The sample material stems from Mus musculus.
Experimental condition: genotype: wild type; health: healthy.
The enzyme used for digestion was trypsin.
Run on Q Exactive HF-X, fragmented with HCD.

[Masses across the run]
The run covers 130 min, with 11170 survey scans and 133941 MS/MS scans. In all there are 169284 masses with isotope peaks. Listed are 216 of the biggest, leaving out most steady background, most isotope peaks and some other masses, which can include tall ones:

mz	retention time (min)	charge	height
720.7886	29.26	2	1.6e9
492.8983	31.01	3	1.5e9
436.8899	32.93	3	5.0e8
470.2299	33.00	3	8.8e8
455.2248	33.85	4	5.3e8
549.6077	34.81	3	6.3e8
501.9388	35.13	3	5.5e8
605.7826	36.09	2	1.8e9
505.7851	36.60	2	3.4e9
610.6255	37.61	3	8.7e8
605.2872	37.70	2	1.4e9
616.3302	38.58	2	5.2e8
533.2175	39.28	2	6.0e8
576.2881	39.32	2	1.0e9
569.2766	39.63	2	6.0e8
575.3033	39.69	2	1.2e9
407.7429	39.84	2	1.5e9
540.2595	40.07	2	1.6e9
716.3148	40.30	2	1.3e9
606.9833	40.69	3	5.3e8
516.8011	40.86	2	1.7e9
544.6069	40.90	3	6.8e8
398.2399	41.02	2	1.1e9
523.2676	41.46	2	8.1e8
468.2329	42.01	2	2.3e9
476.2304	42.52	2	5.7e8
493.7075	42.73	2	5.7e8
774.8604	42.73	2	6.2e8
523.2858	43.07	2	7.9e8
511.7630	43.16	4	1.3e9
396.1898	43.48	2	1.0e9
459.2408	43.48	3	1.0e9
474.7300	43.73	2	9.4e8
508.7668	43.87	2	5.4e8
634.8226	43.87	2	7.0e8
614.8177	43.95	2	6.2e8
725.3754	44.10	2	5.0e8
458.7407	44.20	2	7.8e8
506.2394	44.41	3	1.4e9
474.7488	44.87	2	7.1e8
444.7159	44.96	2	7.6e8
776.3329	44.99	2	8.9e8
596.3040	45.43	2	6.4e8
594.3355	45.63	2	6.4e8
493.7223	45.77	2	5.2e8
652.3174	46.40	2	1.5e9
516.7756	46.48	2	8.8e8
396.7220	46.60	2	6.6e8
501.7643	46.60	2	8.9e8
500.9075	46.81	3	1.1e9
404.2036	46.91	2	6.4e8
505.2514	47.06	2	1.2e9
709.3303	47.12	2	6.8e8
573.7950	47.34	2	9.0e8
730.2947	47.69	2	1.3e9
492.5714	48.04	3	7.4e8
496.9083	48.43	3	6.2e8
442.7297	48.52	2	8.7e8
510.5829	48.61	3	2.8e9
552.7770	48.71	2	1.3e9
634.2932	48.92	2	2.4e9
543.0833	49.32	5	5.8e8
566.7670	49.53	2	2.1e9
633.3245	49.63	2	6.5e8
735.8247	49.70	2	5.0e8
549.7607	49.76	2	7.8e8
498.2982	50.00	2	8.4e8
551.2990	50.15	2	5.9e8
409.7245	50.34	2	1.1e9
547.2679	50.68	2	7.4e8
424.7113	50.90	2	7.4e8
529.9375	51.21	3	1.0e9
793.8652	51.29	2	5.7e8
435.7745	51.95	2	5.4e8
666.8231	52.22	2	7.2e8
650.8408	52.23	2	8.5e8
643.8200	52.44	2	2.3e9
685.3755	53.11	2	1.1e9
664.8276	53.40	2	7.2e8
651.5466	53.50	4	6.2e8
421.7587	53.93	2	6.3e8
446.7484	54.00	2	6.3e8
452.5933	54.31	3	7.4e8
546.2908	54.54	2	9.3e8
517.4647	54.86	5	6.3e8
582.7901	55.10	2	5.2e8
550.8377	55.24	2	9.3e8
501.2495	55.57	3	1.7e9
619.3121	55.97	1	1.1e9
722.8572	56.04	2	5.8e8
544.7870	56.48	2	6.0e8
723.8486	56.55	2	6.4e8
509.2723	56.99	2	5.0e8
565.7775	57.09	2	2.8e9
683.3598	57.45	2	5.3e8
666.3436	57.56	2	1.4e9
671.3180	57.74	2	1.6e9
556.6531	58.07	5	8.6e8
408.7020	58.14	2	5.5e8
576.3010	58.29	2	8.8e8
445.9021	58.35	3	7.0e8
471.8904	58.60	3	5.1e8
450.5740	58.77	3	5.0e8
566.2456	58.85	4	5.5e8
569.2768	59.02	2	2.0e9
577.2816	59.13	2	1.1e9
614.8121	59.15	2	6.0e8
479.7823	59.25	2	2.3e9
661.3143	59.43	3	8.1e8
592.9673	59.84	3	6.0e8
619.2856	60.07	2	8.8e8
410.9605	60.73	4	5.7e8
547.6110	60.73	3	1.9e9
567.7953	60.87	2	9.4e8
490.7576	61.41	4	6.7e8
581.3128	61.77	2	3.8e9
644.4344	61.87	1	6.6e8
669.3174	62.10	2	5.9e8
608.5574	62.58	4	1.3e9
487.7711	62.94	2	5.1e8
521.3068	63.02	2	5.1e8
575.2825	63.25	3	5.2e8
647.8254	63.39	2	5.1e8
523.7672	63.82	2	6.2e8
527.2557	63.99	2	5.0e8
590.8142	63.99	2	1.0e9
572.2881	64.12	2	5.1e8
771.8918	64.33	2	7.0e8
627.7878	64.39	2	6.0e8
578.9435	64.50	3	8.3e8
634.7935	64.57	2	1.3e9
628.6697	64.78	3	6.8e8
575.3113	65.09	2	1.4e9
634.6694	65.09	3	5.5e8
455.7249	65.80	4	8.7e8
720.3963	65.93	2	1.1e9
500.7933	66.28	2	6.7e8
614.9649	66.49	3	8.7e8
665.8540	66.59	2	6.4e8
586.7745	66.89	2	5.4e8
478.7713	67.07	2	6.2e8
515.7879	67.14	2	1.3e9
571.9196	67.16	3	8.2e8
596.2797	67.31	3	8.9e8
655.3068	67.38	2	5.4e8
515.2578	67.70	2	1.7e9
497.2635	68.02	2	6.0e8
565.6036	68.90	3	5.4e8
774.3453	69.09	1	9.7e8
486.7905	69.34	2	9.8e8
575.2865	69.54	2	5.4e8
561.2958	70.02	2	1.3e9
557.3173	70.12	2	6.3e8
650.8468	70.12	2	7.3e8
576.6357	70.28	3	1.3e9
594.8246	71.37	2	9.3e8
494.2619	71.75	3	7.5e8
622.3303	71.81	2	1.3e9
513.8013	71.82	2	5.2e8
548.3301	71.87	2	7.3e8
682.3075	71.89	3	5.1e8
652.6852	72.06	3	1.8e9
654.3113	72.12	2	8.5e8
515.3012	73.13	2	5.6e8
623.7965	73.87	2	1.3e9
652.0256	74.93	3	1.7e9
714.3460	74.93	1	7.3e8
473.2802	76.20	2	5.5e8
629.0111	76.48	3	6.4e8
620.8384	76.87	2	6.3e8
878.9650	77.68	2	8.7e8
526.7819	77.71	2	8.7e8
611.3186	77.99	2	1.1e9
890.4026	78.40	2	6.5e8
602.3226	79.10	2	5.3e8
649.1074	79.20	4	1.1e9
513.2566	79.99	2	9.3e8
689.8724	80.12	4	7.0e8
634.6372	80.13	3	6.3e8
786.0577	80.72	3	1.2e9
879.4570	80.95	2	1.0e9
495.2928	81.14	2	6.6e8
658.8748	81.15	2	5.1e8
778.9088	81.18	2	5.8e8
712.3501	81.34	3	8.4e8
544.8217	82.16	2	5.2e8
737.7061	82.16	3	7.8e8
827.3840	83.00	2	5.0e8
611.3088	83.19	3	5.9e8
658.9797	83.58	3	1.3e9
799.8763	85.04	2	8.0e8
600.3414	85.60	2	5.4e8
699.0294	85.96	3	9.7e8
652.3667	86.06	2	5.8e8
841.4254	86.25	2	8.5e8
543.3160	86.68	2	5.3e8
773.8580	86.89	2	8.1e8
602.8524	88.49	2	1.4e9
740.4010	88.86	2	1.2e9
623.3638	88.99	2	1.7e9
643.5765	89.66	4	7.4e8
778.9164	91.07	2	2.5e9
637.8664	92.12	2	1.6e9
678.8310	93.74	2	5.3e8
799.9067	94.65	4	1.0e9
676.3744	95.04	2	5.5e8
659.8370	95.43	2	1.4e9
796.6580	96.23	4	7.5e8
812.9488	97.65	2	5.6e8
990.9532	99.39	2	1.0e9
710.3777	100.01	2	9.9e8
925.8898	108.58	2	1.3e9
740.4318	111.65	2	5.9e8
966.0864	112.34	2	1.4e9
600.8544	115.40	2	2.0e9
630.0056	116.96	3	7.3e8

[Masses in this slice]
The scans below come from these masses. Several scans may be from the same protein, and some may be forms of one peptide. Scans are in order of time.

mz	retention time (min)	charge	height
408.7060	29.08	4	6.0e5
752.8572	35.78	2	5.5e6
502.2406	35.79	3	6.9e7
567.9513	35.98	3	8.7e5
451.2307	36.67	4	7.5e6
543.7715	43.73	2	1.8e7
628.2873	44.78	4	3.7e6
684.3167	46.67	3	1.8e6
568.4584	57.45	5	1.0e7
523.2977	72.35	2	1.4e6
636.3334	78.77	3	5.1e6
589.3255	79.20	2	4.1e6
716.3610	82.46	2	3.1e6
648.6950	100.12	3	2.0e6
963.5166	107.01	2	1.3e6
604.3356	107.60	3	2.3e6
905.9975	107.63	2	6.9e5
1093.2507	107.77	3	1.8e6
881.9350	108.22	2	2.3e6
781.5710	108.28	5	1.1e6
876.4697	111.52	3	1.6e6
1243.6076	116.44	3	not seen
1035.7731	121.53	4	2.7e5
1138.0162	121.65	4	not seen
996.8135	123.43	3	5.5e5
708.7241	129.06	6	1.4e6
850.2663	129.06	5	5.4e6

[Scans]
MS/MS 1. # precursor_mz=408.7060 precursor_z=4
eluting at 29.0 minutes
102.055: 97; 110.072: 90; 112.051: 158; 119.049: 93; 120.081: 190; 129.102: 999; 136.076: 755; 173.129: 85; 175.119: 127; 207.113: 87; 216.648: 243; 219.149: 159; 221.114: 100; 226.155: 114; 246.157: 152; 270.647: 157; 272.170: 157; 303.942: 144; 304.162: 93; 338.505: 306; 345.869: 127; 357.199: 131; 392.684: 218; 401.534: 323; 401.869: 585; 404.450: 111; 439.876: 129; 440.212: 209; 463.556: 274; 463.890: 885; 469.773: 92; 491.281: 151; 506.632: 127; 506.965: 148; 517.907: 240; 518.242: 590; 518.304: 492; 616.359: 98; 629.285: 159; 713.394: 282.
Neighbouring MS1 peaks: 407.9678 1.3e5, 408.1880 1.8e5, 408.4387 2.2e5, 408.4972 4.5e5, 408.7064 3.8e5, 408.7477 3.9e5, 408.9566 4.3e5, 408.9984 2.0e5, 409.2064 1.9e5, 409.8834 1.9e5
Fragment assignments: 175.119 [y(1) +R], 304.162 [y(2) +E], 221.114 [y(3)^2 +H], 270.647 [y(4)^2 +V], 392.684 [y(6)^2 +N[+0.9840]E], 338.505 [y(8)^3 +TK], 629.285 [y(10)^2 +ED], 404.450 [precursor-17^4], 102.055 [immonium E], 110.072 [immonium H], 120.081 [immonium F]
Sequence: KFVEDTKN[+0.9840]EVHER
Assignment confidence: fairly high, 90%
Runners-up: nothing close

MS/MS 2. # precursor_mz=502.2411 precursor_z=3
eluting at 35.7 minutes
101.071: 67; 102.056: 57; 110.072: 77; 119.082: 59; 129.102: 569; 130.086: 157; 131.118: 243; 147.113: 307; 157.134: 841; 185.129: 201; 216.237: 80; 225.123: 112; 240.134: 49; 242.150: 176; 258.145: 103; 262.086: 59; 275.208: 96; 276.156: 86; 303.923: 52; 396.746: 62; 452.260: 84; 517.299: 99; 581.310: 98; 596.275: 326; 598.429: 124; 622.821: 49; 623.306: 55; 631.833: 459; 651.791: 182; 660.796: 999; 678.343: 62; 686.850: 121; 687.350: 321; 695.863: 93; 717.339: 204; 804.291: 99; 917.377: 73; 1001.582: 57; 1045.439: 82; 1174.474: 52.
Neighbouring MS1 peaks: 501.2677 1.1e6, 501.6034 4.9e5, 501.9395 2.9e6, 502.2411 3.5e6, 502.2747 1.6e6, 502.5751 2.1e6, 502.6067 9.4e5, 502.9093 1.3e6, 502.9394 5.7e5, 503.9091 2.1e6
Fragment assignments: 147.113 [y(1) +K], 276.156 [y(2) +E], 517.299 [y(4) +LQ], 596.275 [y(9)^2], 660.796 [y(10)^2 +E], 717.339 [y(11)^2 +L], 185.129 [b(2) +AL], 129.102 [y(1)-18], 130.086 [y(1)-17], 258.145 [y(2)-18], 651.791 [y(10)-18^2], 157.134 [a(2)], 242.150 [internal LQ], 101.071 [immonium Q], 102.056 [immonium E]
Sequence: ALENC[+57.0215]REDLQEK
Assignment confidence: high, 99%
Runners-up: nothing close

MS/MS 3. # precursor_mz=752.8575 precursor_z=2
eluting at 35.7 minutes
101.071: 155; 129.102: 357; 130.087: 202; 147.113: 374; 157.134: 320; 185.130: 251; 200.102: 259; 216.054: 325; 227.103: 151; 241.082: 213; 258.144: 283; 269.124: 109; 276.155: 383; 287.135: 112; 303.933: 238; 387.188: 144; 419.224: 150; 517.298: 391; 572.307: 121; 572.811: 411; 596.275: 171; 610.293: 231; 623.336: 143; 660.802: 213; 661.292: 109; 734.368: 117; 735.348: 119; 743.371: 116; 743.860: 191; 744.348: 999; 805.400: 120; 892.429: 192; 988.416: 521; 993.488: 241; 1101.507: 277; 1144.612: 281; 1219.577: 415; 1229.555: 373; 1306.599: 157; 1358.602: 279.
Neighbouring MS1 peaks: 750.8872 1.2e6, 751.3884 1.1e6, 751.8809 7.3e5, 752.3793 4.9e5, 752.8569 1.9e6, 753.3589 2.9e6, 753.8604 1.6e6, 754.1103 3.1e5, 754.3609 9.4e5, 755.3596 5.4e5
The same neutral mass as scan 2, in a different charge state and at about the same time. Recurring here: that scan's b(2), y(1), y(2), y(4), y(9)^2 and y(10)^2.
Fragment assignments: 147.113 [y(1) +K], 276.155 [y(2) +E], 517.298 [y(4) +LQ], 596.275 [y(9)^2], 660.802 [y(10)^2 +E], 185.130 [b(2) +AL], 744.348 [b(6)], 988.416 [b(8) +ED], 1101.507 [b(9) +L], 1229.555 [b(10) +Q], 1358.602 [b(11) +E], 129.102 [y(1)-18], 130.087 [y(1)-17], 258.144 [y(2)-18], 387.188 [y(3)-17], 157.134 [a(2)], 743.860 [precursor-18^2], 101.071 [immonium Q]
Sequence: ALENC[+57.0215]REDLQEK
Assignment confidence: high, 99%
Runners-up: nothing close
Probably mixed in: QASPETSASLDGSQK/2 at m/z 753.36, with 200.102 [b(2)], 287.135 [b(3)], 419.224 [y(4)], 734.368 [y(7)], 993.488 [y(10)], 1219.577 [y(12)]

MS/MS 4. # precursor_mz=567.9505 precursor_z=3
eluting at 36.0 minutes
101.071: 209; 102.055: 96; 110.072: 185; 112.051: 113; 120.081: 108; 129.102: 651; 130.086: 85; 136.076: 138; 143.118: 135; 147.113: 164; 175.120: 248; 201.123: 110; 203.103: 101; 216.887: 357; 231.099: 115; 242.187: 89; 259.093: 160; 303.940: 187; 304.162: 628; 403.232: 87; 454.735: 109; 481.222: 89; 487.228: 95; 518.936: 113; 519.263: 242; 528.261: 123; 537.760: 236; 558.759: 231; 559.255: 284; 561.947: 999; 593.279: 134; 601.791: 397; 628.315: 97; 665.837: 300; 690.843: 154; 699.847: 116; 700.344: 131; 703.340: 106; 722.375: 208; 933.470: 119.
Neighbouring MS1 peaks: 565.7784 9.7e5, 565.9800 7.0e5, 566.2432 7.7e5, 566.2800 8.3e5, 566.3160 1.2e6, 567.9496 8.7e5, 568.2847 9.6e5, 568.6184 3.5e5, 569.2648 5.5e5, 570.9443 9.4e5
Fragment assignments: 175.120 [y(1) +R], 304.162 [y(2) +E], 481.222 [y(7)^2], 537.760 [y(8)^2 +I], 601.791 [y(9)^2 +Q], 665.837 [y(10)^2 +K], 722.375 [y(11)^2 +L], 259.093 [b(2) +EE], 699.847 [b(11)^2], 593.279 [y(9)-17^2], 690.843 [b(11)-18^2], 102.055 [a(1)], 231.099 [a(2)], 561.947 [precursor-18^3], 242.187 [internal LK], 101.071 [immonium Q], 700.344 [b(11)^2 iso1]
Sequence: EELKQIQEERDER
Assignment confidence: high, 99%
Runners-up: nothing close

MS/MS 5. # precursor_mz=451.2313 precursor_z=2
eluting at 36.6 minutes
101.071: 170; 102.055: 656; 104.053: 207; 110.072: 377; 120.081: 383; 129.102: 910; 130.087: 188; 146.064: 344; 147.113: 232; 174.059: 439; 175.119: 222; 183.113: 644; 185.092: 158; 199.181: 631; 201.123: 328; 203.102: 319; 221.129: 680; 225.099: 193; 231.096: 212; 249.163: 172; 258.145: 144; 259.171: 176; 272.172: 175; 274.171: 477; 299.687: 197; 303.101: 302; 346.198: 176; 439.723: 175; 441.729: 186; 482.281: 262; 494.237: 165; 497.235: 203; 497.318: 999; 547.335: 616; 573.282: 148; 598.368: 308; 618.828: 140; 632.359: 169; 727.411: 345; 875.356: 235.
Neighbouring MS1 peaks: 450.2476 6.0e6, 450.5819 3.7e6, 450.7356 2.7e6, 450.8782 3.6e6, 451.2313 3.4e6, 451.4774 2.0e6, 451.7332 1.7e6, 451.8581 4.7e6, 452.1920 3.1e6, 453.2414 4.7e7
Fragment assignments: no assignments
Sequence: unidentified

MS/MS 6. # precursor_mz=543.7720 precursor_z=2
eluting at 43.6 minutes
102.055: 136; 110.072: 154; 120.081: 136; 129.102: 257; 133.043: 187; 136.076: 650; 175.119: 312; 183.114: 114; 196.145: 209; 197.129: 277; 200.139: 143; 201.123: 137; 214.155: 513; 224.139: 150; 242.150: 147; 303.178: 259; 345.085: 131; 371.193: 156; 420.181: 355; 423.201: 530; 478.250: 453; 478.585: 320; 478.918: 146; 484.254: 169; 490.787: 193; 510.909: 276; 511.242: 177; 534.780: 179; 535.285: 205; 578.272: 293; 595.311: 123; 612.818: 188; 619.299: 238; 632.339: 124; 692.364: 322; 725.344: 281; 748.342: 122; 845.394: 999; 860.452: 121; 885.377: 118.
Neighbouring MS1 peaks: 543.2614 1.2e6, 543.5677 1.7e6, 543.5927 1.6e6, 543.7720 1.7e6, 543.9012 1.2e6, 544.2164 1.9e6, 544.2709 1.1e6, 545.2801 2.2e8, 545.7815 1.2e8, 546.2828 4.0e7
Fragment assignments: 175.119 [y(1) +R], 619.299 [y(5)], 748.342 [y(6) +E], 845.394 [y(7) +P], 423.201 [y(7)^2], 242.150 [b(2) +QL], 224.139 [b(2)-18], 214.155 [a(2)], 102.055 [immonium E], 133.043 [immonium C(cam)]
Sequence: QLPEGNIC[+57.0215]R
Assignment confidence: high, 99%
Runners-up: nothing close

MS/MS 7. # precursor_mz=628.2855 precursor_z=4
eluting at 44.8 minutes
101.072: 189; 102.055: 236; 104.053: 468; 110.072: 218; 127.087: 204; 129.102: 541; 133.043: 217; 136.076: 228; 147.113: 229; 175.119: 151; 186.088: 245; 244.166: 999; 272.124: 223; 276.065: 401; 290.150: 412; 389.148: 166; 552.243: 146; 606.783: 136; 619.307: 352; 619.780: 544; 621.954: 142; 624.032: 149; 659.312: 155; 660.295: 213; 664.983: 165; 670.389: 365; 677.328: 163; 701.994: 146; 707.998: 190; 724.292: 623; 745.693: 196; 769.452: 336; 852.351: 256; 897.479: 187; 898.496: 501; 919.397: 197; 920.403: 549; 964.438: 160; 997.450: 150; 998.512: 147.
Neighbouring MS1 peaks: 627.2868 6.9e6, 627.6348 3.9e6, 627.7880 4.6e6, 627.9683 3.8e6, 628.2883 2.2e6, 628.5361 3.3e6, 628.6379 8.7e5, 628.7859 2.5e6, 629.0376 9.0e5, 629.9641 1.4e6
Fragment assignments: 147.113 [y(1) +K], 677.328 [y(5)], 964.438 [y(8) +TAD], 619.780 [y(10)^2 +HH], 664.983 [y(17)^3], 707.998 [y(18)^3 +E], 745.693 [y(19)^3 +L], 276.065 [b(2) +C[+57.0215]D], 389.148 [b(3) +L], 129.102 [y(1)-18], 659.312 [y(5)-18], 660.295 [y(5)-17], 133.043 [a(1)], 624.032 [precursor-17^4], 101.072 [immonium Q], 102.055 [immonium E], 110.072 [immonium H]
Sequence: C[+57.0215]DLEIQANGRDHHTADLC[+57.0215]QEK
Assignment confidence: fairly high, 90%
Runners-up: nothing close
Probably mixed in: KIQGGSVVEMQGDEM[+15.9949]TR/3 at m/z 627.63, with 175.119 [y(1)], 552.243 [y(4)], 670.389 [b(7)], 724.292 [y(6)], 769.452 [b(8)], 852.351 [y(7)], 898.496 [b(9)]

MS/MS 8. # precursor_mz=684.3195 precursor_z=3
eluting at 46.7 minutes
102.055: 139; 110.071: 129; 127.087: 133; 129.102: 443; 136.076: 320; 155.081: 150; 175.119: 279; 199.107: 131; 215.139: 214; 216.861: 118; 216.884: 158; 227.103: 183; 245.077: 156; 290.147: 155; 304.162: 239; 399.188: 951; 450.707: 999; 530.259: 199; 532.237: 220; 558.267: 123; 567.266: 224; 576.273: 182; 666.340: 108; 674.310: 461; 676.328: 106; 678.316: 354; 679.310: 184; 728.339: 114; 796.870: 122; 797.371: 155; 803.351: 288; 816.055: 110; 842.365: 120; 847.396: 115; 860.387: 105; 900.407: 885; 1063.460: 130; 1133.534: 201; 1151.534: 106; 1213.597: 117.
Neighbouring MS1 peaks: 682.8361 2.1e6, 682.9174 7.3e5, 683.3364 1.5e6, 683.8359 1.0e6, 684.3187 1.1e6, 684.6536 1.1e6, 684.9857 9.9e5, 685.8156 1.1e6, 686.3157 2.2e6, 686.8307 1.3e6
Fragment assignments: 175.119 [y(1) +R], 304.162 [y(2) +E], 530.259 [y(4) +PE], 674.310 [y(6) +GS], 803.351 [y(7) +E], 900.407 [y(8) +P], 450.707 [y(8)^2], 1063.460 [y(9) +Y], 532.237 [y(9)^2], 728.339 [y(12)^2 +TYK], 796.870 [y(13)^2 +H], 847.396 [y(14)^2 +T], 245.077 [b(2) +ED], 860.387 [b(7)], 1151.534 [b(9) +KY], 576.273 [b(9)^2], 679.310 [b(6)-18], 842.365 [b(7)-18], 1133.534 [b(9)-18], 567.266 [b(9)-18^2], 102.055 [a(1)], 678.316 [precursor-18^3], 199.107 [internal PE-28], 215.139 [internal IT], 227.103 [internal PE], 110.071 [immonium H], 136.076 [immonium Y], 797.371 [y(13)^2 iso1]
Sequence: EDITHTYKYPEGSPEER
Assignment confidence: high, 99%
Runners-up: nothing close

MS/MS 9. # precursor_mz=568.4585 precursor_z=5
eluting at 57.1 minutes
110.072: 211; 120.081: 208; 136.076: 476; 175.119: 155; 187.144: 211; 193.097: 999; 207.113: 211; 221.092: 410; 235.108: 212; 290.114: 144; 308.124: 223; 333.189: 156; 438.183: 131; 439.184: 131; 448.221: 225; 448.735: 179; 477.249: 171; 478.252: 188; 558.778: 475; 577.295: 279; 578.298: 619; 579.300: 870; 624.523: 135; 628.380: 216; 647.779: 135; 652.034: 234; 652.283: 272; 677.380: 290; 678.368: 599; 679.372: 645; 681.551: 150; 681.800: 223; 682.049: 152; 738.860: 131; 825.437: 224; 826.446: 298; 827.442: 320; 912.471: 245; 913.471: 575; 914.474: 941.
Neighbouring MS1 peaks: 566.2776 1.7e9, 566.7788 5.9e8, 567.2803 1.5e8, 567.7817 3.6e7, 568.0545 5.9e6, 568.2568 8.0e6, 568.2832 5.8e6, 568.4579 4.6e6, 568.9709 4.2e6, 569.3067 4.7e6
Fragment assignments: no assignments
Sequence: none found

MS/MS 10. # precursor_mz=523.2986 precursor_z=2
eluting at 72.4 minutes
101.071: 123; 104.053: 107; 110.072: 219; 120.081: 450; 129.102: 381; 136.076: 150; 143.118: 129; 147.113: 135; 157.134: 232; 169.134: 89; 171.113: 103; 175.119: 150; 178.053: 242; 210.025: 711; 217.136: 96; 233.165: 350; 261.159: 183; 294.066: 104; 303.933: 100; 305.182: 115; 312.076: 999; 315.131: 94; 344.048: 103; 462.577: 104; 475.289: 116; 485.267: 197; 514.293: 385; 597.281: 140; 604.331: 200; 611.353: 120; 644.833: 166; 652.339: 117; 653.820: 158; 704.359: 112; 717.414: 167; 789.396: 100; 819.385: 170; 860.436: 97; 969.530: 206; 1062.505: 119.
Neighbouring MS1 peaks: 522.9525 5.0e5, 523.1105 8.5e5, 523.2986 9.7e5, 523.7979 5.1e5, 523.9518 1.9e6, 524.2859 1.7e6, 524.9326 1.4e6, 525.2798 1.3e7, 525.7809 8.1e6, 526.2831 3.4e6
Fragment assignments: 147.113 [y(1) +K], 305.182 [y(3) +AS], 475.289 [y(5) +AV], 604.331 [y(6) +E], 717.414 [y(7) +L], 129.102 [y(1)-18], 101.071 [a(1)], 514.293 [precursor-18^2]
Sequence: QSLLEAVASK
Assignment confidence: high, 99%
Runners-up: nothing close

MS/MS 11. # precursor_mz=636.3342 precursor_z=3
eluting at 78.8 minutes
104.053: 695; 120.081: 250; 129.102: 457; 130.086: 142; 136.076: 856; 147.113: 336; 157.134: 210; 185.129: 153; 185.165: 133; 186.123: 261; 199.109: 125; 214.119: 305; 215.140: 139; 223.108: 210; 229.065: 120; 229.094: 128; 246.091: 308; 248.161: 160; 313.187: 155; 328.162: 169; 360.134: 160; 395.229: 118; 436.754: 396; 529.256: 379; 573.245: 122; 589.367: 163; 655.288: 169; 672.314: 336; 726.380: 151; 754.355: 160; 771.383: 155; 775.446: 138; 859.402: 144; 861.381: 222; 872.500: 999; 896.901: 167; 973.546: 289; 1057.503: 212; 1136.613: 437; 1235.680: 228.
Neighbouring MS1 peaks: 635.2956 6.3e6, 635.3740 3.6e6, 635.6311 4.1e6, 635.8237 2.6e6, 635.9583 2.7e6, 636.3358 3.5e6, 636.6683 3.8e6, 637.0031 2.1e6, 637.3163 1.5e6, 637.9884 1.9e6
Fragment assignments: 147.113 [y(1) +K], 589.367 [y(5)], 775.446 [y(6) +W], 872.500 [y(7) +P], 436.754 [y(7)^2], 973.546 [y(8) +T], 1136.613 [y(9) +Y], 1235.680 [y(10) +V], 246.091 [b(2) +MN], 360.134 [b(3) +N], 573.245 [b(5) +VN], 672.314 [b(6) +V], 771.383 [b(7) +V], 129.102 [y(1)-18], 130.086 [y(1)-17], 229.065 [b(2)-17], 655.288 [b(6)-17], 754.355 [b(7)-17], 186.123 [internal NV-28], 199.109 [internal TP], 214.119 [internal NV], 229.094 [internal NN], 313.187 [internal VNV], 328.162 [internal NNV], 104.053 [immonium M], 136.076 [immonium Y]
Sequence: MNNVNVVYTPWSNLKK
Assignment confidence: high, 99%
Runners-up: nothing close

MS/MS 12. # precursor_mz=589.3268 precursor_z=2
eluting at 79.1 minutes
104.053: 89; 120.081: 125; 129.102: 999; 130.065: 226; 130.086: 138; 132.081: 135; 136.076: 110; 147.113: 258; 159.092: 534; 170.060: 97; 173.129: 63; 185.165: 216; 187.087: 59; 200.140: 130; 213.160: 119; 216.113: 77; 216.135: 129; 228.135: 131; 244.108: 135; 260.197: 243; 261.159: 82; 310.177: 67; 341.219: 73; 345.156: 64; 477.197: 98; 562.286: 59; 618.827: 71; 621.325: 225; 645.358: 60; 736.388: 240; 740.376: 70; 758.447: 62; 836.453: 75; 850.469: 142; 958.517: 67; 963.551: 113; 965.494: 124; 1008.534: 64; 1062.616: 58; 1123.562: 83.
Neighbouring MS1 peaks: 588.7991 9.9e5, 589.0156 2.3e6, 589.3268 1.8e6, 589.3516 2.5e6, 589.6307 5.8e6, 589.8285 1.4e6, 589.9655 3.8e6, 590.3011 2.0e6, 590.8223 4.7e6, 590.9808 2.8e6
Fragment assignments: 147.113 [y(1) +K], 261.159 [y(2) +N], 836.453 [y(7)], 965.494 [y(8) +E], 213.160 [b(2) +VL], 129.102 [y(1)-18], 130.086 [y(1)-17], 185.165 [a(2)], 136.076 [immonium Y]
Sequence: VLEALDLYNK
Assignment confidence: fairly high, 90%
Runners-up: nothing close

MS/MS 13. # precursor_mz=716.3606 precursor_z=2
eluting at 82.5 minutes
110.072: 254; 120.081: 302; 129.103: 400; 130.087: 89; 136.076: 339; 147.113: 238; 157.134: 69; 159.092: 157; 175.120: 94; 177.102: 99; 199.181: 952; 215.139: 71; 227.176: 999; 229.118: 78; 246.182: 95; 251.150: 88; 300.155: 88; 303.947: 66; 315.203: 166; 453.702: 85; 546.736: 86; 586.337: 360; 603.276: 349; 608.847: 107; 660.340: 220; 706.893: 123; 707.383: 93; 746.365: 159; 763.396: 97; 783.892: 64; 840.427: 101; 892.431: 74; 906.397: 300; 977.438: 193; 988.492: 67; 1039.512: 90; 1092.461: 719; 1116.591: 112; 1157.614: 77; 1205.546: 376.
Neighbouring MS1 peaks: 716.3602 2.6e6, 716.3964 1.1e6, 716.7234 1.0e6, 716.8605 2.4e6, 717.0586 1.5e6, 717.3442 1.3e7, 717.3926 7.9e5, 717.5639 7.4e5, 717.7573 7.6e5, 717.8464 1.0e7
Fragment assignments: 147.113 [y(1) +K], 246.182 [y(2) +V], 586.337 [y(5) +PGW], 746.365 [y(6) +C[+57.0215]], 906.397 [y(7) +C[+57.0215]], 453.702 [y(7)^2], 977.438 [y(8) +A], 1092.461 [y(9) +N[+0.9840]], 546.736 [y(9)^2], 1205.546 [y(10) +L], 603.276 [y(10)^2], 227.176 [b(2) +IL], 129.103 [y(1)-18], 130.087 [y(1)-17], 199.181 [a(2)], 229.118 [internal LN[+0.9840]], 300.155 [internal LN[+0.9840]A], 159.092 [immonium W]
Sequence: ILLN[+0.9840]AC[+57.0215]C[+57.0215]PGWVK
Assignment confidence: high, 99%
Runners-up: nothing close

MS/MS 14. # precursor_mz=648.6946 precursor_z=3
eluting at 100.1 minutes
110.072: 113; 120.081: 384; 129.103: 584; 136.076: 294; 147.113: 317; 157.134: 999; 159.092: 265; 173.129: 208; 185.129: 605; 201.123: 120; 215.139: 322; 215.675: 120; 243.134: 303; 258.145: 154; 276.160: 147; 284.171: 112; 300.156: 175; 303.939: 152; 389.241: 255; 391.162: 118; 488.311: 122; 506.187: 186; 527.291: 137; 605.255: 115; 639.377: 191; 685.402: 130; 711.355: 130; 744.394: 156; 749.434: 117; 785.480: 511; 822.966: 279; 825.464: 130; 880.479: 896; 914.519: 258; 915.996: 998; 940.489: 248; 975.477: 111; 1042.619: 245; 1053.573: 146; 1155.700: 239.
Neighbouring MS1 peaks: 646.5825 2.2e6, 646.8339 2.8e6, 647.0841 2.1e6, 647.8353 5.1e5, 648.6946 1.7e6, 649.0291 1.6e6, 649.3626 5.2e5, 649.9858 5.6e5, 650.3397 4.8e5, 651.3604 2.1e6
Fragment assignments: 147.113 [y(1) +K], 389.241 [y(3) +LE], 488.311 [y(4) +V], 785.480 [y(7) +PSI], 914.519 [y(8) +E], 1042.619 [y(9) +K], 1155.700 [y(10) +L], 685.402 [y(12)^2 +DV], 749.434 [y(13)^2 +Q], 822.966 [y(14)^2 +F], 880.479 [y(15)^2 +D], 915.996 [y(16)^2 +A], 185.129 [b(2) +IA], 300.156 [b(3) +D], 129.103 [y(1)-18], 258.145 [y(2)-18], 157.134 [a(2)], 173.129 [internal SI-28], 201.123 [internal SI], 215.139 [internal LE-28], 243.134 [internal LE], 391.162 [internal DFQ], 506.187 [internal DFQD], 639.377 [internal PSIVLE], 120.081 [immonium F]
Sequence: IADFQDVLKEPSIVLEK
Assignment confidence: high, 99%
Runners-up: nothing close

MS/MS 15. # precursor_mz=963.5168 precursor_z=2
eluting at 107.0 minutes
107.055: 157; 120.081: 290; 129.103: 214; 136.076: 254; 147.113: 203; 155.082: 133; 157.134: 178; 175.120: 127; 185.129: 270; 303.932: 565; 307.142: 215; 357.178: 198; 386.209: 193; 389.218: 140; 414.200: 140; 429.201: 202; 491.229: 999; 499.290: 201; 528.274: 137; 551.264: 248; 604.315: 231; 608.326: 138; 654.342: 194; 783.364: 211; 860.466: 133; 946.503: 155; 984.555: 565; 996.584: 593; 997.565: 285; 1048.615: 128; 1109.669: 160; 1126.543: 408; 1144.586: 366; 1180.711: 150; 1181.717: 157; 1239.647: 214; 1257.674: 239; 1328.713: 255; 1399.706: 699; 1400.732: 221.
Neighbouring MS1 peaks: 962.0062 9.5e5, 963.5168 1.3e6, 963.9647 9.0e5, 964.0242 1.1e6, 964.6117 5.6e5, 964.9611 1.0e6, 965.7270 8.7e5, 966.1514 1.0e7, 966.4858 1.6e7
Fragment assignments: no assignments
Sequence: no peptide assigned

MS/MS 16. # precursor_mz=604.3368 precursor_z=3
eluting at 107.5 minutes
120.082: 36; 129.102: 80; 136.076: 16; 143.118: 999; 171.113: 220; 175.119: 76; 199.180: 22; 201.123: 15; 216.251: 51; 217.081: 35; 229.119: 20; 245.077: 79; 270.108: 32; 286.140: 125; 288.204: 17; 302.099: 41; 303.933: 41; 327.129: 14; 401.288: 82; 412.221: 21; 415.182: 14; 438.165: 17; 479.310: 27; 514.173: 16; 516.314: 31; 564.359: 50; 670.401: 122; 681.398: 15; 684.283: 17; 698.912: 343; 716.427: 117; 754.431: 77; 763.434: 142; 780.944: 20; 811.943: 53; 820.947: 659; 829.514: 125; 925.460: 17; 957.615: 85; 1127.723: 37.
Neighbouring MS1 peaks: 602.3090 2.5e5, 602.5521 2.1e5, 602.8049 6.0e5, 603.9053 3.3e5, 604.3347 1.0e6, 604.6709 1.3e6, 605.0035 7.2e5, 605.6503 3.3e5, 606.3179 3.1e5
Fragment assignments: 175.119 [y(1) +R], 288.204 [y(2) +I], 401.288 [y(3) +I], 516.314 [y(4) +D], 716.427 [y(6) +IS], 829.514 [y(7) +L], 957.615 [y(8) +K], 479.310 [y(8)^2], 1127.723 [y(10) +GL], 564.359 [y(10)^2], 670.401 [y(12)^2 +PD], 698.912 [y(13)^2 +G], 763.434 [y(14)^2 +E], 820.947 [y(15)^2 +D], 171.113 [b(2) +GI], 286.140 [b(3) +D], 415.182 [b(4) +E], 684.283 [b(7) +GPD], 754.431 [y(14)-18^2], 811.943 [y(15)-18^2], 143.118 [a(2)], 201.123 [internal IS], 217.081 [internal DE-28], 229.119 [internal ID], 245.077 [internal DE], 270.108 [internal GPD], 302.099 [internal DEG], 327.129 [internal GPDG]
Sequence: GIDEGPDGLKLISDIIR
Assignment confidence: high, 99%
Runners-up: nothing close

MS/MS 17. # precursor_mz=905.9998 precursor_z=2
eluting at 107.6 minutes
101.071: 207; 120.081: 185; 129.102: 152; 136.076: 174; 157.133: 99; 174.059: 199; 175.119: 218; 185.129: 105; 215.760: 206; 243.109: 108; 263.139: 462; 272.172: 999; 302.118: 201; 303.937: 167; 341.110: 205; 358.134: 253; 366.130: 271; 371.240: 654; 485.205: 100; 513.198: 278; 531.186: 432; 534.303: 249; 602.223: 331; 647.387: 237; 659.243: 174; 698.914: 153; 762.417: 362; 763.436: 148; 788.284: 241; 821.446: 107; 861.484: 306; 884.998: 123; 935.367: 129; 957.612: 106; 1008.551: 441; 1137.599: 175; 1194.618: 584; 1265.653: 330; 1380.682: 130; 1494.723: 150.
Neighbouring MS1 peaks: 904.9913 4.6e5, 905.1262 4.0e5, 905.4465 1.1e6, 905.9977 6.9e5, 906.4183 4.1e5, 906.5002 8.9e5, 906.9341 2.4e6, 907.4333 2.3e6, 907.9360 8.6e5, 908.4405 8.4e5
The same neutral mass as scan 16, at another charge and at about the same time. The peaks in common include that scan's y(1), y(8), y(13)^2 and y(14)^2.
Fragment assignments: 175.119 [y(1) +R], 957.612 [y(8)], 698.914 [y(13)^2], 763.436 [y(14)^2 +E]
Sequence: GIDEGPDGLKLISDIIR
Assignment confidence: fairly high, 90%
Runners-up: nothing close

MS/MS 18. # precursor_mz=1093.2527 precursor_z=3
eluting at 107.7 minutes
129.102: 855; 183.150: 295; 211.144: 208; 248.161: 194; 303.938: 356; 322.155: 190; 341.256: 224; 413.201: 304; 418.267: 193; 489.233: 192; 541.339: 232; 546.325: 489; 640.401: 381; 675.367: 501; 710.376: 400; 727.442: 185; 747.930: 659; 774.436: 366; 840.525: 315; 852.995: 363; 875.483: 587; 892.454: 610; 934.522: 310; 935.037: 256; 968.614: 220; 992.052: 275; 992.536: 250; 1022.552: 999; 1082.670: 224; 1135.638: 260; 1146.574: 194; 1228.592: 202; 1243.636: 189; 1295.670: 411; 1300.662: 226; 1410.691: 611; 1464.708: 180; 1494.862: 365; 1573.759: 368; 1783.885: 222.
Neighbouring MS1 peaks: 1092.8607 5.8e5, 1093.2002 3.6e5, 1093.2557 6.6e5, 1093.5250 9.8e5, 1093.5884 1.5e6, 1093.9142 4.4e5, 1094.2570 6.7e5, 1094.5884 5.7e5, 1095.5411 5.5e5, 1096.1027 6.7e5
Fragment assignments: 248.161 [y(2) +TK], 418.267 [y(4) +GL], 546.325 [y(6) +GA], 675.367 [y(7) +E], 774.436 [y(8) +V], 875.483 [y(9) +T], 1022.552 [y(10) +F], 1135.638 [y(11) +I], 1295.670 [y(12) +C[+57.0215]], 1410.691 [y(13) +D], 1573.759 [y(14) +Y], 1783.885 [y(16) +PL], 892.454 [y(16)^2], 341.256 [b(3) +KLV], 541.339 [b(5) +AE], 640.401 [b(6) +V], 727.442 [b(7) +S], 840.525 [b(8) +L], 968.614 [b(9) +K], 1082.670 [b(10) +N], 1494.862 [b(14)], 747.930 [b(14)^2], 852.995 [b(16)^2 +PL], 934.522 [b(17)^2 +Y], 992.052 [b(18)^2 +D], 129.102 [y(1)-18], 1146.574 [y(21)-18^2], 1243.636 [b(22)-18^2], 183.150 [internal PL-28], 211.144 [internal PL], 413.201 [internal PLSD], 489.233 [internal DPLY]
Sequence: KLVAEVSLKNPLSDPLYDC[+57.0215]IFTVEGAGLTK
Assignment confidence: high, 99%
Runners-up: nothing close

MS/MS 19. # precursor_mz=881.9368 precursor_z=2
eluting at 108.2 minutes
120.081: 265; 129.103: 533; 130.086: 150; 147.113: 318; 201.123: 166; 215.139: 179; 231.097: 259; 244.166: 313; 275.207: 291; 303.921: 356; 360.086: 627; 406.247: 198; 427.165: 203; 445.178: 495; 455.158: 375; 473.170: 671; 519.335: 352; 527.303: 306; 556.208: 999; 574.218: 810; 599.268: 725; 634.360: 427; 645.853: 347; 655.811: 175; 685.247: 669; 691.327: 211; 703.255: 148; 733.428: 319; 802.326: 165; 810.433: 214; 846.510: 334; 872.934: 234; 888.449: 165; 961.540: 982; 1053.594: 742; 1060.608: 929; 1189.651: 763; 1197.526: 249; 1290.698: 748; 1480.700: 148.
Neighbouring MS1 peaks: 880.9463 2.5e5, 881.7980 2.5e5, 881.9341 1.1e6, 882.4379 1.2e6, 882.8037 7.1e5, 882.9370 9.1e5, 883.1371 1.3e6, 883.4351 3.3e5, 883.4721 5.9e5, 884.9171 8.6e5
Fragment assignments: 147.113 [y(1) +K], 275.207 [y(2) +K], 406.247 [y(3) +M], 519.335 [y(4) +L], 634.360 [y(5) +D], 733.428 [y(6) +V], 846.510 [y(7) +L], 961.540 [y(8) +D], 1060.608 [y(9) +V], 1189.651 [y(10) +E], 1290.698 [y(11) +T], 645.853 [y(11)^2], 810.433 [y(14)^2 +DTL], 360.086 [b(3) +C[+39.9949]DT], 473.170 [b(4) +L], 574.218 [b(5) +T], 703.255 [b(6) +E], 802.326 [b(7) +V], 129.103 [y(1)-18], 130.086 [y(1)-17], 455.158 [b(4)-18], 556.208 [b(5)-18], 685.247 [b(6)-18], 445.178 [a(4)], 872.934 [precursor-18^2], 215.139 [internal TL], 231.097 [internal TE]
Sequence: C[+39.9949]DTLTEVDLVDLMKK
Assignment confidence: fairly high, 90%
Runners-up: nothing close

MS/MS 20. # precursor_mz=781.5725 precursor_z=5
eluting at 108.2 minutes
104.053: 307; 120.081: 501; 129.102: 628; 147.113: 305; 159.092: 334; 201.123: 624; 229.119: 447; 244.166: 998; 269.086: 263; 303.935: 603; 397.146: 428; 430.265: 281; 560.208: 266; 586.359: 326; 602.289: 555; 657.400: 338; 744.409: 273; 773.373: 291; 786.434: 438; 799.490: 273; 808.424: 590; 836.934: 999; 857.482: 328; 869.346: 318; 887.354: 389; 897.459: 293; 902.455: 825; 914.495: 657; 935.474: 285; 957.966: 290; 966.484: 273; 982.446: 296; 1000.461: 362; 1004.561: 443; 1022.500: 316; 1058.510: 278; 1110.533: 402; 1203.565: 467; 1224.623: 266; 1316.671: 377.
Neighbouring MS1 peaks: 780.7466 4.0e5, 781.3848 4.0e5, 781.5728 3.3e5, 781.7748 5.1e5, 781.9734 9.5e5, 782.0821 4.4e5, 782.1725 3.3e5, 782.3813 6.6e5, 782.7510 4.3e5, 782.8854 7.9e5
Fragment assignments: 147.113 [y(1) +K], 808.424 [y(13)^2], 836.934 [y(14)^2 +G], 902.455 [y(15)^2 +M], 966.484 [y(16)^2 +Q], 1110.533 [y(18)^2 +C[+57.0215]Q], 1000.461 [b(9)], 129.102 [y(1)-18], 957.966 [y(16)-17^2], 982.446 [b(9)-18], 104.053 [immonium M]
Sequence: ESKPDSQDLLDLEDVC[+57.0215]QQMGPMIDEKLEEIDRK
Assignment confidence: low, 60%
Runners-up: nothing close

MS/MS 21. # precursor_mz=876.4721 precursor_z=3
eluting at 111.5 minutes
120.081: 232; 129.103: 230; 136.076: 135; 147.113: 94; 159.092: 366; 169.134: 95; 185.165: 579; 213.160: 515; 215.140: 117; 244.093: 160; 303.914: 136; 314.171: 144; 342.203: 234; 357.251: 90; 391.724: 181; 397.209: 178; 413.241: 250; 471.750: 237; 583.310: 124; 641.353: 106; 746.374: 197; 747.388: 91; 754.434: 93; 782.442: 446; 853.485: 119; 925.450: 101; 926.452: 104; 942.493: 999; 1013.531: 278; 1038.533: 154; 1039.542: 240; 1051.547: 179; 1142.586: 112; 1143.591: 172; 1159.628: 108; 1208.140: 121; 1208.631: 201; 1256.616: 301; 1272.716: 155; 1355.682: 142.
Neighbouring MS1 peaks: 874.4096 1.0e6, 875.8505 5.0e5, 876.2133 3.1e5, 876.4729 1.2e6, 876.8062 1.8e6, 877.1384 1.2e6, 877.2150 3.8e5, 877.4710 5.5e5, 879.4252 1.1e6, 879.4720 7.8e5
Fragment assignments: 147.113 [y(1) +K], 397.209 [y(3) +YS], 583.310 [y(5) +SV], 746.374 [y(6) +Y], 942.493 [y(8) +PV], 471.750 [y(8)^2], 1013.531 [y(9) +A], 1142.586 [y(10) +E], 1256.616 [y(11) +N], 1355.682 [y(12) +V], 1051.547 [y(18)^2], 1143.591 [y(20)^2 +AL], 1208.140 [y(21)^2 +E], 213.160 [b(2) +VL], 342.203 [b(3) +E], 413.241 [b(4) +A], 641.353 [b(6) +LD], 754.434 [b(7) +L], 1159.628 [b(10) +YNK], 1272.716 [b(11) +L], 129.103 [y(1)-18], 185.165 [a(2)], 244.093 [internal NE], 314.171 [internal LEA], 136.076 [immonium Y]
Sequence: VLEALDLYNKLVNEAPVYSVYSK
Assignment confidence: high, 99%
Runners-up: nothing close

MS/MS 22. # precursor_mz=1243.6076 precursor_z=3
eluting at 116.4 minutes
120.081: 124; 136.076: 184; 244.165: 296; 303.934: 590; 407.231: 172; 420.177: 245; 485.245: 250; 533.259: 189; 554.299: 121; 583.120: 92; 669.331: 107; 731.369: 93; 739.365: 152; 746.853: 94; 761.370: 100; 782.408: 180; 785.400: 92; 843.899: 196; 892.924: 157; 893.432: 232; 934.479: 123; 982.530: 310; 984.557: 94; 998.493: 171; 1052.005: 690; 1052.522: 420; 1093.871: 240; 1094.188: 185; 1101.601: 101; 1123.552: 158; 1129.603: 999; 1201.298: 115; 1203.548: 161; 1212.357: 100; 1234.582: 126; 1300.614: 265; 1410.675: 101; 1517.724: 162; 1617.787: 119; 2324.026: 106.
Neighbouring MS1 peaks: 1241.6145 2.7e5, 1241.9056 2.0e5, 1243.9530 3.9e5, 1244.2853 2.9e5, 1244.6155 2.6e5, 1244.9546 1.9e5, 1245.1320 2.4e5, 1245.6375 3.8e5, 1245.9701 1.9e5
Fragment assignments: no assignments
Sequence: no peptide assigned

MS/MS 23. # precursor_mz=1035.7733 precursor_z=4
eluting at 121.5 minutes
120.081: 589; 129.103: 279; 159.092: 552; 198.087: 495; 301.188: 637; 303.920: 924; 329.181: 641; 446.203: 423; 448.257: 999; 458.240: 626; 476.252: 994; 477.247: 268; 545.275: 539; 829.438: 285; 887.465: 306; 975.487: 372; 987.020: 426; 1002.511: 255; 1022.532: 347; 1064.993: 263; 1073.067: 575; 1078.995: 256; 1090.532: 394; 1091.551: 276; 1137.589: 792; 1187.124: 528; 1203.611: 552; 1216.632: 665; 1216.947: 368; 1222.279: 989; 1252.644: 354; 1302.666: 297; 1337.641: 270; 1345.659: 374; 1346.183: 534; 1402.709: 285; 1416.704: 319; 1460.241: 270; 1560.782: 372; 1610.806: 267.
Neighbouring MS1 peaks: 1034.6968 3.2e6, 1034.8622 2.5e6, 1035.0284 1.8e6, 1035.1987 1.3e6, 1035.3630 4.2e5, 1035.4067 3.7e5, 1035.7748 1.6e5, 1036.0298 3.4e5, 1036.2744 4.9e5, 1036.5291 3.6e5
Fragment assignments: 975.487 [y(8)], 1090.532 [y(9) +D], 1203.611 [y(10) +I], 1302.666 [y(11) +V], 1416.704 [y(12) +N], 829.438 [y(14)^2 +KL], 987.020 [y(17)^2 +TVD], 1022.532 [y(18)^2 +A], 1073.067 [y(19)^2 +T], 1137.589 [y(20)^2 +E], 1187.124 [y(21)^2 +V], 1345.659 [y(24)^2 +STE], 1560.782 [y(28)^2], 1222.279 [y(33)^3], 329.181 [b(4)], 476.252 [b(5) +F], 1337.641 [b(13)], 129.103 [y(1)-18], 198.087 [b(3)-18], 458.240 [b(5)-18], 1002.511 [b(10)-18], 1460.241 [b(28)-18^2], 301.188 [a(4)], 448.257 [a(5)], 446.203 [internal FPSN], 120.081 [immonium F]
Sequence: GTGLFPSNFVTTDLSTEVETATVDKLNVIDDDVEEIKK
Assignment confidence: fairly high, 90%
Runners-up: nothing close

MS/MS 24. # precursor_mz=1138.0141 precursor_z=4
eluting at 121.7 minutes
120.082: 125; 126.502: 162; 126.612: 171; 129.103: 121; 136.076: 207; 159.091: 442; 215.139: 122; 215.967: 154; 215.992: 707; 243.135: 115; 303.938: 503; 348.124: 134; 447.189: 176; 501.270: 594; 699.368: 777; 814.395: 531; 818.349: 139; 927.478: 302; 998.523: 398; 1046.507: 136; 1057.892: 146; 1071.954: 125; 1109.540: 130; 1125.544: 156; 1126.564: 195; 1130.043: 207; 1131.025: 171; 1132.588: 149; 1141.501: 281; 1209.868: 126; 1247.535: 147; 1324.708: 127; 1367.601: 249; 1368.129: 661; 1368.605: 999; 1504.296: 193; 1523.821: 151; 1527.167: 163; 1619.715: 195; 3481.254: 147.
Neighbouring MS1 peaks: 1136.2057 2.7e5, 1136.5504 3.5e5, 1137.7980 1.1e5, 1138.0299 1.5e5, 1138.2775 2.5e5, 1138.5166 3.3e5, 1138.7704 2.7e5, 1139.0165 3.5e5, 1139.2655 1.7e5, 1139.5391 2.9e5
Fragment assignments: 501.270 [y(4)], 699.368 [y(6) +PT], 814.395 [y(7) +D], 927.478 [y(8) +I], 998.523 [y(9) +A], 1126.564 [y(10) +Q], 348.124 [b(3) +SEM], 1367.601 [b(21)^2], 129.103 [y(1)-18], 1109.540 [y(10)-17], 447.189 [internal PGYE], 120.082 [immonium F], 136.076 [immonium Y], 159.091 [immonium W]
Sequence: SEMIWNFHC[+57.0215]WVESWMTRPDLQPGYEGWQAIDPTPQEK
Assignment confidence: low, 60%
Runners-up: nothing close

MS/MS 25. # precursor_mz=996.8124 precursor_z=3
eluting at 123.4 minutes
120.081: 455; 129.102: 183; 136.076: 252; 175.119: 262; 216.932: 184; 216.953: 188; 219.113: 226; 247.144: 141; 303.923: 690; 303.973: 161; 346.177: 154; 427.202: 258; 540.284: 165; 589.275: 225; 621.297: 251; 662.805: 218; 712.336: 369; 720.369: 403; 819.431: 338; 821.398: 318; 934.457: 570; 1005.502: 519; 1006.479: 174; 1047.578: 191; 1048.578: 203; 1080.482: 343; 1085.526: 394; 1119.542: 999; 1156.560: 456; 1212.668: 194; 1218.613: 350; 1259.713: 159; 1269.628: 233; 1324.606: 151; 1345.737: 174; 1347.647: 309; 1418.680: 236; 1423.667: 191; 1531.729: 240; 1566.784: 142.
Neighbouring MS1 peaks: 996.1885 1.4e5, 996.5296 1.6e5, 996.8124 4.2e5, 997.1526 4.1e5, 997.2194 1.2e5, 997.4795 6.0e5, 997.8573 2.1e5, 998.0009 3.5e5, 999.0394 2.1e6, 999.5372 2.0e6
Fragment assignments: 175.119 [y(1) +R], 621.297 [y(4) +DW[+31.9898]I], 720.369 [y(5) +V], 819.431 [y(6) +V], 934.457 [y(7) +D], 1005.502 [y(8) +A], 1119.542 [y(9) +N], 1218.613 [y(10) +V], 1347.647 [y(11) +E], 1418.680 [y(12) +A], 1080.482 [b(10)], 589.275 [b(11)^2 +P], 1324.606 [b(12) +F], 662.805 [b(12)^2], 1423.667 [b(13) +V], 712.336 [b(13)^2], 821.398 [b(15)^2 +FA], 219.113 [internal FA], 247.144 [internal FV], 120.081 [immonium F], 136.076 [immonium Y]
Sequence: EGDLSTKYDAPFVFAEVNADVVDW[+31.9898]IR
Assignment confidence: fairly high, 85%
Runners-up: nothing close

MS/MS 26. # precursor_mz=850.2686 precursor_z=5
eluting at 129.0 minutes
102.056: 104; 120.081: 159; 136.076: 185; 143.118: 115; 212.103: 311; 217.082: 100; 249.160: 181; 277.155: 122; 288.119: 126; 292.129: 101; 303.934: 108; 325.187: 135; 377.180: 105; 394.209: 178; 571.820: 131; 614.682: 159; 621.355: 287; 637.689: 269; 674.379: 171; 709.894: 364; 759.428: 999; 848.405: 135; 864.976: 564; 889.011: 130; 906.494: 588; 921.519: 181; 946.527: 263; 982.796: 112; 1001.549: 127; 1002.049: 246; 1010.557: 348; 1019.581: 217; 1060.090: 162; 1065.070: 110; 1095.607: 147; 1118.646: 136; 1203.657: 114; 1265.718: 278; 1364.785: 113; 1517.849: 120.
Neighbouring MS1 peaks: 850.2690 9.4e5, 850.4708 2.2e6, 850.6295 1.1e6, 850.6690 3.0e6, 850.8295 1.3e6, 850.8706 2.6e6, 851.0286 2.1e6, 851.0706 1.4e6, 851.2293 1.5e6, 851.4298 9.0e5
Fragment assignments: 906.494 [y(7)], 1019.581 [y(8) +I], 1118.646 [y(9) +V], 1265.718 [y(10) +F], 1364.785 [y(11) +V], 889.011 [y(15)^2], 946.527 [y(16)^2 +D], 1010.557 [y(17)^2 +Q], 1060.090 [y(18)^2 +V], 1095.607 [y(19)^2 +A], 277.155 [b(2) +YL], 674.379 [b(12)^2], 709.894 [b(13)^2 +A], 1517.849 [b(14) +V], 759.428 [b(14)^2], 864.976 [b(16)^2 +PN], 921.519 [b(17)^2 +L], 614.682 [b(17)^3], 1065.070 [b(20)^2 +SEA], 1001.549 [y(17)-18^2], 1002.049 [y(17)-17^2], 249.160 [a(2)], 212.103 [internal PN], 217.082 [internal SE], 288.119 [internal SEA], 325.187 [internal PNL], 102.056 [immonium E], 120.081 [immonium F], 136.076 [immonium Y]
Sequence: YLPGHKLPENVVAVPNLSEAVQDADLLVFVIPHQFIHK
Assignment confidence: fairly high, 90%
Runners-up: nothing close

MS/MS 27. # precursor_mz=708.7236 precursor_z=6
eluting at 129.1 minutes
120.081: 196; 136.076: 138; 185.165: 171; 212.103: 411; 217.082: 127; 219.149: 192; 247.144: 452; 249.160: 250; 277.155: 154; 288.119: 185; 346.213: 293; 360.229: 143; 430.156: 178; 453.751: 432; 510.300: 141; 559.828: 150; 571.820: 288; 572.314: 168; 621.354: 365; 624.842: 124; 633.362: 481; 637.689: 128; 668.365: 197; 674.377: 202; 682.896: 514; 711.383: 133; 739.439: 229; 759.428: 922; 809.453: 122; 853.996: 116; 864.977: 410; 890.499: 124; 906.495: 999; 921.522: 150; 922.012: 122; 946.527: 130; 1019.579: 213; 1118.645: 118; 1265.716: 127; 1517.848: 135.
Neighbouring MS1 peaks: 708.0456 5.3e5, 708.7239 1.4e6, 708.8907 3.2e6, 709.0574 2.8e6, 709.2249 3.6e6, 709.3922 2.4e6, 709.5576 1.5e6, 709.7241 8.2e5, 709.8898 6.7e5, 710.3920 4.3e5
Same neutral mass as scan 26, at another charge and at about the same time. Recurring here: that scan's b(14)^2, b(16)^2, b(17)^2, y(7), y(8), y(9), y(10) and y(16)^2.
Fragment assignments: 906.495 [y(7)], 453.751 [y(7)^2], 1019.579 [y(8) +I], 1118.645 [y(9) +V], 559.828 [y(9)^2], 1265.716 [y(10) +F], 633.362 [y(10)^2], 682.896 [y(11)^2 +V], 739.439 [y(12)^2 +L], 946.527 [y(16)^2], 277.155 [b(2) +YL], 624.842 [b(11)^2], 674.377 [b(12)^2 +V], 1517.848 [b(14) +AV], 759.428 [b(14)^2], 864.977 [b(16)^2 +PN], 921.522 [b(17)^2 +L], 249.160 [a(2)], 346.213 [a(3)], 212.103 [internal PN], 217.082 [internal SE], 219.149 [internal VF-28], 247.144 [internal VF], 288.119 [internal SEA], 360.229 [internal LVF], 430.156 [internal QDAD], 120.081 [immonium F], 136.076 [immonium Y]
Sequence: YLPGHKLPENVVAVPNLSEAVQDADLLVFVIPHQFIHK
Assignment confidence: fairly high, 90%
Runners-up: nothing close

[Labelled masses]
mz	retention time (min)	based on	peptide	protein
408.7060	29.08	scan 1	KFVEDTKN[+0.9840]EVHER	Cbr3
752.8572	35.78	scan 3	ALENC[+57.0215]REDLQEK	Cbr3
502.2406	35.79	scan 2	ALENC[+57.0215]REDLQEK	Cbr3
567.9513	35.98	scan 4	EELKQIQEERDER	U2surp
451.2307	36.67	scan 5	not assigned	-
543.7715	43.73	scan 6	QLPEGNIC[+57.0215]R	Bphl
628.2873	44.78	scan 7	C[+57.0215]DLEIQANGRDHHTADLC[+57.0215]QEK	Tgm2
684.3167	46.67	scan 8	EDITHTYKYPEGSPEER	Tgm2
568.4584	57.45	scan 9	not assigned	-
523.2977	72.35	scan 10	QSLLEAVASK	Trappc12
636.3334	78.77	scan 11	MNNVNVVYTPWSNLKK	Ccdc25
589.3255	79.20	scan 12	VLEALDLYNK	Stam2
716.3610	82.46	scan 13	ILLN[+0.9840]AC[+57.0215]C[+57.0215]PGWVK	Cbr3
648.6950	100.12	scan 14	IADFQDVLKEPSIVLEK	Tbc1d13
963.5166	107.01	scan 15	not assigned	-
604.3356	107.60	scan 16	GIDEGPDGLKLISDIIR	Gpd1l
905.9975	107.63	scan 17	GIDEGPDGLKLISDIIR	Gpd1l
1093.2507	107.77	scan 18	KLVAEVSLKNPLSDPLYDC[+57.0215]IFTVEGAGLTK	Tgm2
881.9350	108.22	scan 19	C[+39.9949]DTLTEVDLVDLMKK	Cbr3
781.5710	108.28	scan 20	ESKPDSQDLLDLEDVC[+57.0215]QQMGPMIDEKLEEIDRK (uncertain)	Stam2, if the peptide is right
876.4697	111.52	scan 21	VLEALDLYNKLVNEAPVYSVYSK	Stam2
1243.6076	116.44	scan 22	not assigned	-
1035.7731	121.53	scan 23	GTGLFPSNFVTTDLSTEVETATVDKLNVIDDDVEEIKK	Stam2
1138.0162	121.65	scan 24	SEMIWNFHC[+57.0215]WVESWMTRPDLQPGYEGWQAIDPTPQEK (uncertain)	Tgm2, if the peptide is right
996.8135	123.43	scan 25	EGDLSTKYDAPFVFAEVNADVVDW[+31.9898]IR	Tgm2
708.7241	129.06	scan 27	YLPGHKLPENVVAVPNLSEAVQDADLLVFVIPHQFIHK	Gpd1l
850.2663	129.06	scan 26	YLPGHKLPENVVAVPNLSEAVQDADLLVFVIPHQFIHK	Gpd1l

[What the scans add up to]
- Scans 1, 2, 3, 13 and 19: 4 peptides of Carbonyl reductase [NADPH] 3 (Cbr3, Q8K354). These scans cover residues 146-157, 160-186 and 221-232 of its 277 residues.
- Scans 7, 8, 18 and 25: 4 peptides of Protein-glutamine gamma-glutamyltransferase 2 (Tgm2, P21981). These scans cover residues 10-30, 381-406, 437-453 and 601-630 of its 686 residues. Scan 24 may belong here too.
- Scans 12, 21 and 23: 3 peptides of Signal transducing adapter molecule 2 (Stam2, O88811). These scans cover residues 247-284 and 354-376 of its 523 residues. Scan 20 may belong here too.
- Scans 16, 17, 26 and 27: 2 peptides of Glycerol-3-phosphate dehydrogenase 1-like protein (Gpd1l, Q3ULJ0). These scans cover residues 65-102 and 123-139 of its 351 residues.